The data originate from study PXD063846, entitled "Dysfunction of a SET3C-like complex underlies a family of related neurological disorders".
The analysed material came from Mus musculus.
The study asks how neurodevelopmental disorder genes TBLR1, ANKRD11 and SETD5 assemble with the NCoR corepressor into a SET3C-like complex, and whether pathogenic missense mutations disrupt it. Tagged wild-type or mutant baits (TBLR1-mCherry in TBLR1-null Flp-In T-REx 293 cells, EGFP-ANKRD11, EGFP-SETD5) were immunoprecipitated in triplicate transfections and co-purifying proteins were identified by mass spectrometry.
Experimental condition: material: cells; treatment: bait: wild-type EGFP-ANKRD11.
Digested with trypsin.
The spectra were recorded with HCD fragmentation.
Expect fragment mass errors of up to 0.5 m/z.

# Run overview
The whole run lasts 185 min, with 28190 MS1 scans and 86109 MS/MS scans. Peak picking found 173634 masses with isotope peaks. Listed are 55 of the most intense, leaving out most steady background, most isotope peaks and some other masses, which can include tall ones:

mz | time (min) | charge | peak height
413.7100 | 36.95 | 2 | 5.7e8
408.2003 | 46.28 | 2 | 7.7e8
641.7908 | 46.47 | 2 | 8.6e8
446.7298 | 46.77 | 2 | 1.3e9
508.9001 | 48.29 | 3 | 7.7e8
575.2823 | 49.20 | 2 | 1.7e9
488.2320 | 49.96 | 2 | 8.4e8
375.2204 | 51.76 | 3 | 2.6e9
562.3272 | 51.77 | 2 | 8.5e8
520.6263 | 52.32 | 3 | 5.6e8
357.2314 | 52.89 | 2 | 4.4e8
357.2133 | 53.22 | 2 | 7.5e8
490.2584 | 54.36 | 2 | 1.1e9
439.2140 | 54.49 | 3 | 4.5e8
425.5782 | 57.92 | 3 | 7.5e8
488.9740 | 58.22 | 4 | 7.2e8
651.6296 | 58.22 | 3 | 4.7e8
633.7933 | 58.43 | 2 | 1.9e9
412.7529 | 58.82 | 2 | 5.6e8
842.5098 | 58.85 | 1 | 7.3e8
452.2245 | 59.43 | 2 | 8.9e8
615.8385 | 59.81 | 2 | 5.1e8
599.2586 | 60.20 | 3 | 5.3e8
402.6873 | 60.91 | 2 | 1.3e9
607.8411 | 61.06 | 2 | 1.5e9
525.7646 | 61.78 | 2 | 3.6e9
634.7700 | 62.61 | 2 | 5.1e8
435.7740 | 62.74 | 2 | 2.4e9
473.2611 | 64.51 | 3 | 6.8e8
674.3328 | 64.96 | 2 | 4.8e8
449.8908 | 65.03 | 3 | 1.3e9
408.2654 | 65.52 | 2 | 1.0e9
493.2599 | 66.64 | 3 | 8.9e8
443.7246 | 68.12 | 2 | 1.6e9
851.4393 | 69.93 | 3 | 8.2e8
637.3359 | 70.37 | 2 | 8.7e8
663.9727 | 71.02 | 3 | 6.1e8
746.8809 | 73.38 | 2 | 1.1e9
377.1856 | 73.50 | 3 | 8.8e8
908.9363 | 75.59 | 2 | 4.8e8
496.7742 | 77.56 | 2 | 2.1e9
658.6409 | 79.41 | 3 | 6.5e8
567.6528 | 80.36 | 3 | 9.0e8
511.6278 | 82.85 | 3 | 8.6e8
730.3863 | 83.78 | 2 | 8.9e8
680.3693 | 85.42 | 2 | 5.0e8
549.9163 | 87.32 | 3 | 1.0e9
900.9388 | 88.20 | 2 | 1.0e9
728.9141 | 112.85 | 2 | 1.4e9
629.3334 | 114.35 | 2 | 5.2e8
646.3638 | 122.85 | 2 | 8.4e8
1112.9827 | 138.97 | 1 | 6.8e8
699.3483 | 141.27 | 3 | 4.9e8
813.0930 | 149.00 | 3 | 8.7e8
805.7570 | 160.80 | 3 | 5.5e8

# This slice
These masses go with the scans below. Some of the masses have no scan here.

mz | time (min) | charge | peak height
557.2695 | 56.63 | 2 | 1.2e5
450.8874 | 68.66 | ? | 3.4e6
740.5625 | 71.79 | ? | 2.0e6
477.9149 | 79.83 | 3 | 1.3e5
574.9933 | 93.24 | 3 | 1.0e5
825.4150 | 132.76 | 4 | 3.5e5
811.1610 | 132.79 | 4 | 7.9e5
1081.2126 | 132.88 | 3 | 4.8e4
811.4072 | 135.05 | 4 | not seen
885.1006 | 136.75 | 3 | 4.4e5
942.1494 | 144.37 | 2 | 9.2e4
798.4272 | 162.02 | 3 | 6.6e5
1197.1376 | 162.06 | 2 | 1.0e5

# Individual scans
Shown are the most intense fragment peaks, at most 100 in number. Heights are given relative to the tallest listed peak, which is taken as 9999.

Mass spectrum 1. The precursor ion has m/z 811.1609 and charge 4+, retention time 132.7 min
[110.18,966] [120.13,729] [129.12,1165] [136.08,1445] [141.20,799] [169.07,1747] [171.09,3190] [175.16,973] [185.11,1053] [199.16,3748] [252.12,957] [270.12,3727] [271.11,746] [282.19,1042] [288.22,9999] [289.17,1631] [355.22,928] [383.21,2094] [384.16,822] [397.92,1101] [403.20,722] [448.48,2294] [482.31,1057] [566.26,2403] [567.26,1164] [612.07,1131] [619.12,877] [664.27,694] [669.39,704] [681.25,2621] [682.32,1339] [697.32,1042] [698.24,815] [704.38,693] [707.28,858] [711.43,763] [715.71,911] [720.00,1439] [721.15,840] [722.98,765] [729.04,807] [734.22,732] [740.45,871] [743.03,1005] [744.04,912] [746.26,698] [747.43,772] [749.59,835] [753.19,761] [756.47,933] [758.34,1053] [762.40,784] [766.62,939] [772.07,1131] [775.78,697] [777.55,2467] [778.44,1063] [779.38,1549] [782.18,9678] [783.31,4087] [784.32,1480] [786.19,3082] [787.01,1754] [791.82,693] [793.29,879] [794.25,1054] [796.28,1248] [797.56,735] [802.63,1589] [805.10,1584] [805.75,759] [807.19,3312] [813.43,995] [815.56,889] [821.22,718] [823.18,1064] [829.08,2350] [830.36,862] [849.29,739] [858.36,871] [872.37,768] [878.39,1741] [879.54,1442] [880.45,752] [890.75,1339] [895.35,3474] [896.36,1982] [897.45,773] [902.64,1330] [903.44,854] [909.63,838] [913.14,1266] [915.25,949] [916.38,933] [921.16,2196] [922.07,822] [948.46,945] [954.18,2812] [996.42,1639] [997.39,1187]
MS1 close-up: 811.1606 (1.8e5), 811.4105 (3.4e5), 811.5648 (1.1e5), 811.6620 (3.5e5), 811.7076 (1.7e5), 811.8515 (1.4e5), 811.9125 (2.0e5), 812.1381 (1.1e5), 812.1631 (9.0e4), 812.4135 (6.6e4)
Assigned peaks: {"F immonium": 120.13, "Y immonium": 136.08, "a2": 171.09, "y1": 175.16, "b2": 199.16, "b3-H2O": 252.12, "b3": 270.12, "y2": 288.22, "a4": 355.22, "b4": 383.21, "y3": 403.20, "b5": 482.31, "y4": 566.26, "y4 iso1": 567.26, "y5-NH3": 664.27, "y5": 681.25, "y5 iso1": 682.32, "b13++": 720.00, "b7": 758.34, "y6": 782.18, "y6 iso1": 783.31, "b14++": 793.29, "y13++": 829.08, "y7-NH3 or b8-NH3": 878.39, "y7 or b8": 895.35, "y14++": 902.64, "y8": 996.42, "y8 iso1": 997.39}
Possible sequences: {"TPALVFEHVNNTDFKQLYQTLTDYDIR": "confident"}

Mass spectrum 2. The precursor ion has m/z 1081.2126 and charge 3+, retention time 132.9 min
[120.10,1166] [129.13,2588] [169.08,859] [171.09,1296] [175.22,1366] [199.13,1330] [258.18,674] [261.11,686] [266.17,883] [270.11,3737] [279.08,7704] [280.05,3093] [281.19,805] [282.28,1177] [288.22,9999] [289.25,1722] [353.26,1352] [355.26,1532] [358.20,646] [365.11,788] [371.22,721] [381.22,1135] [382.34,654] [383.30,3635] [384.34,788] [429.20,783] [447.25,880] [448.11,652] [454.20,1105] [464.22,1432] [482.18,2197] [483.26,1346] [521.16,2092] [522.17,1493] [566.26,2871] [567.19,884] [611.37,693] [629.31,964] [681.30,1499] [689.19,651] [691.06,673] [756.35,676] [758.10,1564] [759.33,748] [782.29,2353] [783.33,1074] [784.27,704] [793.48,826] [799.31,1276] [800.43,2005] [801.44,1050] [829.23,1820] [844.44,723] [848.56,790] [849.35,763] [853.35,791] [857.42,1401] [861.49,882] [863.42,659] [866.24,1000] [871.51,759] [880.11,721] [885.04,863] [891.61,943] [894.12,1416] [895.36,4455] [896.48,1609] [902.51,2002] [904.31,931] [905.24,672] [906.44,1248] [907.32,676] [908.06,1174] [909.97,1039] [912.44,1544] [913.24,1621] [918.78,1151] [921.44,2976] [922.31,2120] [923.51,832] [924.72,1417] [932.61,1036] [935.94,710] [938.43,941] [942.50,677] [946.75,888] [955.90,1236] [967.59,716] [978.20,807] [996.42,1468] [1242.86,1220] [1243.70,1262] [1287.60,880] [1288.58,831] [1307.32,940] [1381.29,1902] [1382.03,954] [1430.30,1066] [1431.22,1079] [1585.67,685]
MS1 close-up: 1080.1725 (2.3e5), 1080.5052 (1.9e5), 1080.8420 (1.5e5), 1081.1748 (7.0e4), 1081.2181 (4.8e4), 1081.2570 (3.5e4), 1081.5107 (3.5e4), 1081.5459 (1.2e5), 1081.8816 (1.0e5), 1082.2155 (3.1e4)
Same neutral mass as scan 1, at another charge and at about the same time. Shared peaks include that scan's b5, b14++, y2, y4, y5, y6, y8 and y14++.
Assigned peaks: {"F immonium": 120.10, "a2": 171.09, "b2": 199.13, "b3": 270.11, "y2": 288.22, "b4-H2O": 365.11, "b4": 383.30, "b4 iso1": 384.34, "b5-H2O": 464.22, "b5": 482.18, "y4": 566.26, "y4 iso1": 567.19, "b6-H2O": 611.37, "b6": 629.31, "y5": 681.30, "y6": 782.29, "y6 iso1": 783.33, "b14++": 793.48, "b15++": 857.42, "y7": 895.36, "y7 iso1": 896.48, "y14++": 902.51, "b16-H2O++": 912.44, "b16++": 921.44, "b17++": 978.20, "y8": 996.42, "y20++": 1242.86, "y10": 1287.60, "y10 iso1": 1288.58, "y21++": 1307.32, "y23++": 1430.30, "b14": 1585.67}
Possible sequences: {"TPALVFEHVNNTDFKQLYQTLTDYDIR": "confident"}

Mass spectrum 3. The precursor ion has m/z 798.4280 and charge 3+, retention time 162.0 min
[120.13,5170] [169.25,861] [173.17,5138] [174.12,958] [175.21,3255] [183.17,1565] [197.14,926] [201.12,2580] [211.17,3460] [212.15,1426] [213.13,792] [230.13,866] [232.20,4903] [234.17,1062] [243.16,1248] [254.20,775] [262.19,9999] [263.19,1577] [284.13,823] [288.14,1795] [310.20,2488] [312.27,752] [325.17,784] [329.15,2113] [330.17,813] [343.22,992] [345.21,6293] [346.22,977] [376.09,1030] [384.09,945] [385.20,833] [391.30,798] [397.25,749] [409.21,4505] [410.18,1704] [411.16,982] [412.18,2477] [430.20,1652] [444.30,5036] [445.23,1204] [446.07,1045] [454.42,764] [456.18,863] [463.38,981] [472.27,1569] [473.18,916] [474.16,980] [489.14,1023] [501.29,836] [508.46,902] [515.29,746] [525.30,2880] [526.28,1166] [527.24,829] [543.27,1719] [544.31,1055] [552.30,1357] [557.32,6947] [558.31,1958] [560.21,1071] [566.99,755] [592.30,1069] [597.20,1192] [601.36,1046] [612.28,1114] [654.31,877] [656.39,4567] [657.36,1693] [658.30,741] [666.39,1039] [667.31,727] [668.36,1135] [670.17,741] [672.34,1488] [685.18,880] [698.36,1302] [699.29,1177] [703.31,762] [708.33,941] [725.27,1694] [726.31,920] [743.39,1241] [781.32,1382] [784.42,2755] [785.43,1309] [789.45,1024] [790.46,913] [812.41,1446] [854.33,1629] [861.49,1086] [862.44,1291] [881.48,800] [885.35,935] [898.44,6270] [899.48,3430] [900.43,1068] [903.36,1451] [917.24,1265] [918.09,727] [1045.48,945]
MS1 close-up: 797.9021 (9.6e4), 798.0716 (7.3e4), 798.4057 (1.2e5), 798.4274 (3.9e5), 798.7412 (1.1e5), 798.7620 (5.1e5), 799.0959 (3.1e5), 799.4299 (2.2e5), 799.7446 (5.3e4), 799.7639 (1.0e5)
Assigned peaks: {"F immonium": 120.13, "a2 or y3++": 173.17, "y1": 175.21, "b2": 201.12, "y2": 232.20, "b3-NH3": 312.27, "b3": 329.15, "y3": 345.21, "b4-H2O": 412.18, "b4": 430.20, "y4": 444.30, "y4 iso1": 445.23, "a5": 515.29, "b5-H2O": 525.30, "b5": 543.27, "y5": 557.32, "y5 iso1": 558.31, "b11++": 601.36, "b6-H2O or y11++": 654.31, "y6": 656.39, "y6 iso1": 657.36, "b6": 672.34, "b7": 743.39, "y7": 784.42, "y7 iso1": 785.43, "y15++": 861.49, "y8-NH3": 881.48, "b8-H2O": 885.35, "y8": 898.44, "y8 iso1": 899.48, "b8": 903.36, "y9": 1045.48}
Possible sequences: {"TVQTIEAC[Carbamidomethyl]IANFFNQVLVLGR": "confident"}

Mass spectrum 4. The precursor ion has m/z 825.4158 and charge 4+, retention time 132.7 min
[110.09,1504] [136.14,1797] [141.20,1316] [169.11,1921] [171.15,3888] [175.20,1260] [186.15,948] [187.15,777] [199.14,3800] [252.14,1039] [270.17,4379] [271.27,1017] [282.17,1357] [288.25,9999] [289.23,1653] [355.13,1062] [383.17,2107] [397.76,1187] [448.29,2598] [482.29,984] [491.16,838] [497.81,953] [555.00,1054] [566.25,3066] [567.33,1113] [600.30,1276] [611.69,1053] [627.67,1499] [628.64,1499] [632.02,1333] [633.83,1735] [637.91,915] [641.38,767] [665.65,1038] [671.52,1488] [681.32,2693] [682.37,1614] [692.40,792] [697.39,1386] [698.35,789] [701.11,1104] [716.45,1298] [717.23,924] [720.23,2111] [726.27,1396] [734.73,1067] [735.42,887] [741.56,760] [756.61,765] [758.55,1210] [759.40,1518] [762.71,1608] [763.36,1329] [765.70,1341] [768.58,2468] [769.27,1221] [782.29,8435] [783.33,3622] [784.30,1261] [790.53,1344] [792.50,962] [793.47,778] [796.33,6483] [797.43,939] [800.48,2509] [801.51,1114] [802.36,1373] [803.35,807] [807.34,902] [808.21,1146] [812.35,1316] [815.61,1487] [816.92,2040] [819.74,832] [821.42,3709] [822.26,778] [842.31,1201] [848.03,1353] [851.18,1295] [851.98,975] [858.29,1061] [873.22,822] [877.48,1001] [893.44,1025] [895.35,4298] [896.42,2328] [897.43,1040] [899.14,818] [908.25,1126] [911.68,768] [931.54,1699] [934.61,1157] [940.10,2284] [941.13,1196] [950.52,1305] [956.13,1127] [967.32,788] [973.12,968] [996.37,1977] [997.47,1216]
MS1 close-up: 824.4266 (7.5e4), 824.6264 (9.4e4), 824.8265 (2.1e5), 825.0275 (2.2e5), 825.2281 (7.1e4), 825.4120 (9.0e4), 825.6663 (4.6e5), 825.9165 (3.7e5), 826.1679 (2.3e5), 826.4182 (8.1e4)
Against scan 2, the neutral mass is about 57.02 Da heavier. The peaks in common include scan 2's b2, b4, b5, y2, y4, y5, y6 and y8.
Assigned peaks: {"H immonium": 110.09, "Y immonium": 136.14, "a2": 171.15, "y1": 175.20, "b2": 199.14, "b3 or y2-H2O": 270.17, "y2": 288.25, "b4": 383.17, "b8++ or y7++": 448.29, "b5": 482.29, "b9++": 497.81, "y4": 566.25, "y4 iso1": 567.33, "y5": 681.32, "y6": 782.29, "y6 iso1": 783.33, "y7 or b8": 895.35, "y8": 996.37, "y8 iso1": 997.47}
Possible sequences: {"TPALVFEHVNNTDFK[Carbamidomethyl]QLYQTLTDYDIR": "tentative", "TPALVFEH[Carbamidomethyl]VNNTDFKQLYQTLTDYDIR": "doubtful"}

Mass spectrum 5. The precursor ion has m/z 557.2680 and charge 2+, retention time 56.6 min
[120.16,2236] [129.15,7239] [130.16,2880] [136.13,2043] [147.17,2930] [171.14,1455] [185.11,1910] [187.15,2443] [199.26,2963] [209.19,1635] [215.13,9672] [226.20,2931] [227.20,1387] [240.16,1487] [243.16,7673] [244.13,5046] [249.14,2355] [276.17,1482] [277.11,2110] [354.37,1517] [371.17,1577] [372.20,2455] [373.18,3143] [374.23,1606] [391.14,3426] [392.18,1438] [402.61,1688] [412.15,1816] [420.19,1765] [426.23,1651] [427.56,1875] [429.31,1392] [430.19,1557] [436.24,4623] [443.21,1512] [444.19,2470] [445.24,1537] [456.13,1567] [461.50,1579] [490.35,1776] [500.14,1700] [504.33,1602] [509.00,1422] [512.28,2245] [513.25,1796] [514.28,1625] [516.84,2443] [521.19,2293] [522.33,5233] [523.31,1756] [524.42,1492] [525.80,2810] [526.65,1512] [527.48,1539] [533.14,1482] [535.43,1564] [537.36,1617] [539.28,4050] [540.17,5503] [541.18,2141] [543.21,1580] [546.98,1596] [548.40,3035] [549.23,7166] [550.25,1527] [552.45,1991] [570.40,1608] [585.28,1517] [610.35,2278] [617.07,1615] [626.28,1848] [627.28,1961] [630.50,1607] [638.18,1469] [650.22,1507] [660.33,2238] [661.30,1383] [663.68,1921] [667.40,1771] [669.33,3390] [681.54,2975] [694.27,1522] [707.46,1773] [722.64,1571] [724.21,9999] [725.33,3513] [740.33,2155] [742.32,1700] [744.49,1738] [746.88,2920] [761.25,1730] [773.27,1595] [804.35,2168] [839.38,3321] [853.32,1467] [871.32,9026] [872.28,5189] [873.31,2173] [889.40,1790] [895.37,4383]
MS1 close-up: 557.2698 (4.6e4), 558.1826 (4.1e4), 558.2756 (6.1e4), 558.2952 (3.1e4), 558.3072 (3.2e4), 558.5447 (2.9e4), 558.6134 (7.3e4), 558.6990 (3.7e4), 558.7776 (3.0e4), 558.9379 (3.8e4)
Assigned peaks: no assignments
Possible sequences: none found

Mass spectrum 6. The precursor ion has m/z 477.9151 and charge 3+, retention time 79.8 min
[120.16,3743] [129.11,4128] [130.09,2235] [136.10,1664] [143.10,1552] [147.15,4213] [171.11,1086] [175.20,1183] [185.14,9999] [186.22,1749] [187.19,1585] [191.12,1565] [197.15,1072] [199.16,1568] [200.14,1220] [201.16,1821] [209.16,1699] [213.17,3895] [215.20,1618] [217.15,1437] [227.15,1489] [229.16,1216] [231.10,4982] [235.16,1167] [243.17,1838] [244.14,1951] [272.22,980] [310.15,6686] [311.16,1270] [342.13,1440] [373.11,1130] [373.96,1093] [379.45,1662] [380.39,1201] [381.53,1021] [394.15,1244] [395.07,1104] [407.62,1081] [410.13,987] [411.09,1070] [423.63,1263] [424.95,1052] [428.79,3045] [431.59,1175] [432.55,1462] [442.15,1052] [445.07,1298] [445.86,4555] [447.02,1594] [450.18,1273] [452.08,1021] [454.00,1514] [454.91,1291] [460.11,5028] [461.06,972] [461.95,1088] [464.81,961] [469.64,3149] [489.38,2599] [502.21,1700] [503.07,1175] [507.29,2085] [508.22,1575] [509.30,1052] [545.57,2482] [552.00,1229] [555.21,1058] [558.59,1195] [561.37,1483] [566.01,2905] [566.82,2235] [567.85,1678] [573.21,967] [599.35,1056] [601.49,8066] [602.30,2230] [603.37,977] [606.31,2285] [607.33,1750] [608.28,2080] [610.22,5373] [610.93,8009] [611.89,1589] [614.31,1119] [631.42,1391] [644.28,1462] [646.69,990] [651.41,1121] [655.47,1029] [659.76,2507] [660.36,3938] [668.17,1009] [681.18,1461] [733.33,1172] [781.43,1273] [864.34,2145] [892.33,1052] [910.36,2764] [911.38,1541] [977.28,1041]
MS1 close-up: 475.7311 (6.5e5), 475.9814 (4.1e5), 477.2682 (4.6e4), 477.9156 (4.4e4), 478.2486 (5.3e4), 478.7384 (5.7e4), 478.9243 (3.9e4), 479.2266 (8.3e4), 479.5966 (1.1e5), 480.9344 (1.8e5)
Assigned peaks: {"y1-H2O": 129.11, "Y immonium": 136.10, "y1": 147.15, "a2": 185.14, "b2": 213.17, "y2": 310.15, "b3": 342.13, "y7++": 489.38, "y9++": 610.22, "y10++": 659.76, "y5": 733.33, "y6": 864.34}
Possible sequences: {"LVELLMH[Carbamidomethyl]NDYK": "leaning"}

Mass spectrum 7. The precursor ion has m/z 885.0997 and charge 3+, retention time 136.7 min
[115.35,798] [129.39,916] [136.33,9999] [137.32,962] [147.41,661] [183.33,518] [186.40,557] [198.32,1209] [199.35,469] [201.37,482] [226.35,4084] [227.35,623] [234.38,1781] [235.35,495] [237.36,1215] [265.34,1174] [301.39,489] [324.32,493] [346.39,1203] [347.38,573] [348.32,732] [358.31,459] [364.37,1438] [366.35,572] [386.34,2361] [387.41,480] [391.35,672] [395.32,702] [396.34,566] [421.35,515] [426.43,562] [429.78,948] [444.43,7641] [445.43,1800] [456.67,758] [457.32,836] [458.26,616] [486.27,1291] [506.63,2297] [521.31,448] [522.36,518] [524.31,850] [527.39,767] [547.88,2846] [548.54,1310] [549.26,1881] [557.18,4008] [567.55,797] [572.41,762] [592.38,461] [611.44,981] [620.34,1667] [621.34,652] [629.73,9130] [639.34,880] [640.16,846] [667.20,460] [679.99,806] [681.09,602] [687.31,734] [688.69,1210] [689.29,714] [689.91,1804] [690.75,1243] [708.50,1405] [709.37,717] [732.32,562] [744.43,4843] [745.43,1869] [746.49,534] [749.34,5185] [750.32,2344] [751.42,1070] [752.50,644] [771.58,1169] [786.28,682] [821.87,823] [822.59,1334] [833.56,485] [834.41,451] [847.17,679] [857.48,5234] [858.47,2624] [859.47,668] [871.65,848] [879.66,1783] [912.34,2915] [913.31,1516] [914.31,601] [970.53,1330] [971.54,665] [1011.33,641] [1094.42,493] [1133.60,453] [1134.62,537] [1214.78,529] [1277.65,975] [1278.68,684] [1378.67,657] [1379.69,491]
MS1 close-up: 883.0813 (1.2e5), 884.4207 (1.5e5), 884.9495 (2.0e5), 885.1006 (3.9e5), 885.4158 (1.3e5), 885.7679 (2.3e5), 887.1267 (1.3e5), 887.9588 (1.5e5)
Assigned peaks: {"Y immonium": 136.33, "a2": 198.32, "b2": 226.35, "y2": 234.38, "a3": 358.31, "b3": 386.34, "b3 iso1": 387.41, "y4-H2O": 426.43, "y4": 444.43, "y4 iso1": 445.43, "y15+++": 548.54, "b4": 549.26, "y10++": 567.55, "y5": 572.41, "b5": 620.34, "b5 iso1": 621.34, "y6": 629.73, "y12++": 639.34, "b11-H2O++": 679.99, "b11++": 688.69, "y13++": 689.91, "b12-H2O++": 708.50, "b6-NH3": 732.32, "y7": 744.43, "y7 iso1": 745.43, "b6": 749.34, "b6 iso1": 750.32, "y14++": 771.58, "y15++": 821.87, "y8": 857.48, "y8 iso1": 858.47, "y16++": 871.65, "b7": 912.34, "b7 iso1": 913.31, "y9": 970.53, "y9 iso1": 971.54, "y10": 1133.60, "y20++": 1134.62, "y21++": 1214.78, "y12": 1277.65}
Possible sequences: {"PQC[Carbamidomethyl]YAEYVTYTGSYLLDGKPLSK": "confident"}

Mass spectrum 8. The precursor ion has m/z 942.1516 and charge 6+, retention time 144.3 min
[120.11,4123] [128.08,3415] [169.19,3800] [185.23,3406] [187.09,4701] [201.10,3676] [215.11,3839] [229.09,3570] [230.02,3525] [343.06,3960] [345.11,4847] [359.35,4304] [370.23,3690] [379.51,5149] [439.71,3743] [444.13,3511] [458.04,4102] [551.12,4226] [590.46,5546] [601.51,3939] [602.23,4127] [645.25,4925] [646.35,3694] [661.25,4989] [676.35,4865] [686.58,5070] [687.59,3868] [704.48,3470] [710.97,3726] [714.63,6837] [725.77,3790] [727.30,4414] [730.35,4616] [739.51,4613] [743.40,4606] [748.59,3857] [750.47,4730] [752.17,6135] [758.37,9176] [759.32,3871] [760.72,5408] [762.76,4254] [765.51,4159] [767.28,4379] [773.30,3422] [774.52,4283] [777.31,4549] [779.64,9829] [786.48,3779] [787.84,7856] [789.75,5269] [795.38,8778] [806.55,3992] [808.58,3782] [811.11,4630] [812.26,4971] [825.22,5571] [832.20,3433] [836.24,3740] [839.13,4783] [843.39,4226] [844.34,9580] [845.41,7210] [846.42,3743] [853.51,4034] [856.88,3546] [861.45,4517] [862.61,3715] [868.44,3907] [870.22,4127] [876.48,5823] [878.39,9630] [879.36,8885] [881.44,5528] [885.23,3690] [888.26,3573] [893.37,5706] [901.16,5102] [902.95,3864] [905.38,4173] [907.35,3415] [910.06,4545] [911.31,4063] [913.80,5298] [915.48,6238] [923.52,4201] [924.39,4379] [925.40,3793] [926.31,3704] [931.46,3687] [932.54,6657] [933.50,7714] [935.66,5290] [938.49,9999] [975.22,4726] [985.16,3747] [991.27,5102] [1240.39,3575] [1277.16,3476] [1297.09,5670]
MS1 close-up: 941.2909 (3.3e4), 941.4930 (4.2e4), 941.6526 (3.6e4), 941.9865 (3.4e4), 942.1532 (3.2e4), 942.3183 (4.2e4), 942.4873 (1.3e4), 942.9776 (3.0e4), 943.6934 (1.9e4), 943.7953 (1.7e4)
Assigned peaks: no assignments
Possible sequences: no confident match

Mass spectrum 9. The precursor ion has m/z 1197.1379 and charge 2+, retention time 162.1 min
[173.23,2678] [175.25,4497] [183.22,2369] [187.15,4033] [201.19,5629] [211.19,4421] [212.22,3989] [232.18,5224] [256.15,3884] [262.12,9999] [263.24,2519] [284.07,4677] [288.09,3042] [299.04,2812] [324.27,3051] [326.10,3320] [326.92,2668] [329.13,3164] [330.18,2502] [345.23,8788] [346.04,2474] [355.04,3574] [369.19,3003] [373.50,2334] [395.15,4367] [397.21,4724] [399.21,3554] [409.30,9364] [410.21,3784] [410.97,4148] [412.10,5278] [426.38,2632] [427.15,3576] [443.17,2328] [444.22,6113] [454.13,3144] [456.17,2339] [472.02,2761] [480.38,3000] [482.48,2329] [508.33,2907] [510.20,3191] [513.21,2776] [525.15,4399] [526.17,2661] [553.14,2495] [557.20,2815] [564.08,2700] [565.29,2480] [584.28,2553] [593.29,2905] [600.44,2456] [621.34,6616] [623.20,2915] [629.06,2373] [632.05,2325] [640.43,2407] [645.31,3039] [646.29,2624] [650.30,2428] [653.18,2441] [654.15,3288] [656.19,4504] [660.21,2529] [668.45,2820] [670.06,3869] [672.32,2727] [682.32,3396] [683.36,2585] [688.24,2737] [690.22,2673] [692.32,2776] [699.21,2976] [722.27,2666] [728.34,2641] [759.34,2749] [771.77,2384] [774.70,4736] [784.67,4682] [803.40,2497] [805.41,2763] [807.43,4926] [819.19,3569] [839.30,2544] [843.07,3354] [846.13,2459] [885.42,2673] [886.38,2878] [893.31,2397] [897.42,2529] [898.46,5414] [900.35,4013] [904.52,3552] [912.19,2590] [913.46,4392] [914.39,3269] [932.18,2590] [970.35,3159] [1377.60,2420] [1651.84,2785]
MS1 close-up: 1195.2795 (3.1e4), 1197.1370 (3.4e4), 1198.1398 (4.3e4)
The same neutral mass as scan 3, at another charge and at about the same time. Shared peaks include that scan's b6, y1, y2, y3, y4, y5, y7 and y8.
Assigned peaks: {"a2": 173.23, "y1": 175.25, "b2-H2O": 183.22, "b2": 201.19, "y2": 232.18, "b3": 329.13, "y3": 345.23, "y4-H2O": 426.38, "y4": 444.22, "y5": 557.20, "y11++": 654.15, "b6": 672.32, "y7": 784.67, "b8-H2O": 885.42, "b8-NH3": 886.38, "y8": 898.46, "y12": 1377.60}
Possible sequences: {"TVQTIEAC[Carbamidomethyl]IANFFNQVLVLGR": "confident"}

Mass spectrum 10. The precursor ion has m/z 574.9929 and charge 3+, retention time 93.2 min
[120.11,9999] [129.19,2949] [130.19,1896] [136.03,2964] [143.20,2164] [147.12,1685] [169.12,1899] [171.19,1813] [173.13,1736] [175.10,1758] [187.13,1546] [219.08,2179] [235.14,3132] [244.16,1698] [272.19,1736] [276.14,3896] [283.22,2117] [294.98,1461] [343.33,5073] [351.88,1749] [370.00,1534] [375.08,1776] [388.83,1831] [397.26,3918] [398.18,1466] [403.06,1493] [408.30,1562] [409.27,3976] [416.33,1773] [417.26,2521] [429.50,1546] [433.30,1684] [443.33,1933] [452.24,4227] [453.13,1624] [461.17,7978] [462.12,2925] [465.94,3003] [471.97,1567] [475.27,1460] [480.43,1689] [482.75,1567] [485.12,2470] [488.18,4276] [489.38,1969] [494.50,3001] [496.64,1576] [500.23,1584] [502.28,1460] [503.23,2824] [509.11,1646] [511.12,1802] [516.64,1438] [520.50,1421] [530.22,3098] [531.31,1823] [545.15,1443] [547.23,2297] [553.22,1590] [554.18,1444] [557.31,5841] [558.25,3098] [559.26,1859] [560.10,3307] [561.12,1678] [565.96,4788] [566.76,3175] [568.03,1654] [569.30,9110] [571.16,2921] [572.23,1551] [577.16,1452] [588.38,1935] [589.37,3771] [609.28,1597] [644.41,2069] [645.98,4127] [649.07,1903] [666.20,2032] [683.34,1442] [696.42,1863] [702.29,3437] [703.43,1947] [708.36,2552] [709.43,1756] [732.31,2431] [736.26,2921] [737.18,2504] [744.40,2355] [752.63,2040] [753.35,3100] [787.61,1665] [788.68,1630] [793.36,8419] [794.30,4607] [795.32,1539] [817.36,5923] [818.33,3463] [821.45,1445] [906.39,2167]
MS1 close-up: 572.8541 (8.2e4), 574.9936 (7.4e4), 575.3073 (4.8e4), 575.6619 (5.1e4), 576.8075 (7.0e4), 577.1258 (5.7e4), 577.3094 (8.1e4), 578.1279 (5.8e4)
Assigned peaks: {"F immonium": 120.11, "y1": 175.10, "y2": 276.14, "b3": 375.08, "b7++": 397.26, "y6++": 409.27, "y3": 461.17, "y3 iso1": 462.12, "y7++": 465.94, "b4": 488.18, "y8++": 494.50, "y9++": 568.03, "parent-H2O+++": 569.30, "b5": 589.37, "y5": 702.29, "y5 iso1": 703.43, "b6": 736.26, "b7": 793.36, "b7 iso1": 794.30, "y6": 817.36, "y6 iso1": 818.33, "b8": 906.39}
Possible sequences: {"RFALTFGLDQIK[Carbamidomethyl]TR": "doubtful", "RFALTFGLDQLK[Carbamidomethyl]TR": "doubtful"}

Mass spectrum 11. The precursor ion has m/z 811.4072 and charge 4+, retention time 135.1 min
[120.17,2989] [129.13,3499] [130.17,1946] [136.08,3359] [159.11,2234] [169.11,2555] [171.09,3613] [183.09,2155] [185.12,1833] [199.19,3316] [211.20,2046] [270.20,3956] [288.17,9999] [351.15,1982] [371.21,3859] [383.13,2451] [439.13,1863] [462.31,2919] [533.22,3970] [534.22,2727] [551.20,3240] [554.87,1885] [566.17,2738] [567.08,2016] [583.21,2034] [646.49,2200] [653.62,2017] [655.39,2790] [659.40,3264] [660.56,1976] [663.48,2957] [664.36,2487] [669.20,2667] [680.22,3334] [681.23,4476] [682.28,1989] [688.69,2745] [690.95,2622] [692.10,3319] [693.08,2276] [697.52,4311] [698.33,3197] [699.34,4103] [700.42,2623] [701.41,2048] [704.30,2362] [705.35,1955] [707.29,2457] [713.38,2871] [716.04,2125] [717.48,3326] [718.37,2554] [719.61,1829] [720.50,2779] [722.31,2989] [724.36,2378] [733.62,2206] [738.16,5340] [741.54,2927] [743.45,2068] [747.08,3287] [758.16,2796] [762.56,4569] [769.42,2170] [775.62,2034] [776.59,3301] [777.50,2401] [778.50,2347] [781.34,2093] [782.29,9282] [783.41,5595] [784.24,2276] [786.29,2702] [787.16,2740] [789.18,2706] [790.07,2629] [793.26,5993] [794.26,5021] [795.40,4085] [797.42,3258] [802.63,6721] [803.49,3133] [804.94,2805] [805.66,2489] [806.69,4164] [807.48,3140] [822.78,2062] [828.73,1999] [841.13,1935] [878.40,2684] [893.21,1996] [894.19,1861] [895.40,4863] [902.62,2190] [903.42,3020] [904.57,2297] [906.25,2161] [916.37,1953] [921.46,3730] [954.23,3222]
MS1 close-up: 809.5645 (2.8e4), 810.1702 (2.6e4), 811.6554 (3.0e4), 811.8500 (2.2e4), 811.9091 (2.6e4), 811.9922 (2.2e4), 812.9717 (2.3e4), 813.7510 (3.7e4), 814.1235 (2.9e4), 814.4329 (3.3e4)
Assigned peaks: {"F immonium": 120.17, "Y immonium": 136.08, "a2": 171.09, "b2": 199.19, "b3 or y2-H2O": 270.20, "y2": 288.17, "b4": 383.13, "b10++": 554.87, "y4": 566.17, "y5": 681.23, "y5 iso1": 682.28, "b13++": 720.50, "y6": 782.29, "y6 iso1": 783.41, "y7 or b8": 895.40, "y14++": 902.62, "y23+++": 954.23}
Possible sequences: {"TPALVFEHVNN[Deamidated]TDFKQLYQTLTDYDIR": "doubtful", "TPALVFEHVNNTDFKQLYQ[Deamidated]TLTDYDIR": "doubtful", "TPALVFEHVN[Deamidated]NTDFKQLYQTLTDYDIR": "doubtful", "TPALVFEHVNNTDFKQLYQTLTDYDIR with an M+1 precursor": "doubtful"}

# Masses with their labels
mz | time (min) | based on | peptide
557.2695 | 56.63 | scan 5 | unknown
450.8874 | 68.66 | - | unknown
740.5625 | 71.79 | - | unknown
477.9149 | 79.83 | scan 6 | LVELLMH[Carbamidomethyl]NDYK (uncertain)
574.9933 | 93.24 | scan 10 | RFALTFGLDQIK[Carbamidomethyl]TR (only a guess)
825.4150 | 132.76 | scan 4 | TPALVFEHVNNTDFK[Carbamidomethyl]QLYQTLTDYDIR (uncertain)
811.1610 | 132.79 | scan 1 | TPALVFEHVNNTDFKQLYQTLTDYDIR
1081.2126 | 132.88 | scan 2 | TPALVFEHVNNTDFKQLYQTLTDYDIR
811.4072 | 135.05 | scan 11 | TPALVFEHVNN[Deamidated]TDFKQLYQTLTDYDIR (modification uncertain)
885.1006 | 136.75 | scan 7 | PQC[Carbamidomethyl]YAEYVTYTGSYLLDGKPLSK
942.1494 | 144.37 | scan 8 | unknown
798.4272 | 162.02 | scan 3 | TVQTIEAC[Carbamidomethyl]IANFFNQVLVLGR
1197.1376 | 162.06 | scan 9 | TVQTIEAC[Carbamidomethyl]IANFFNQVLVLGR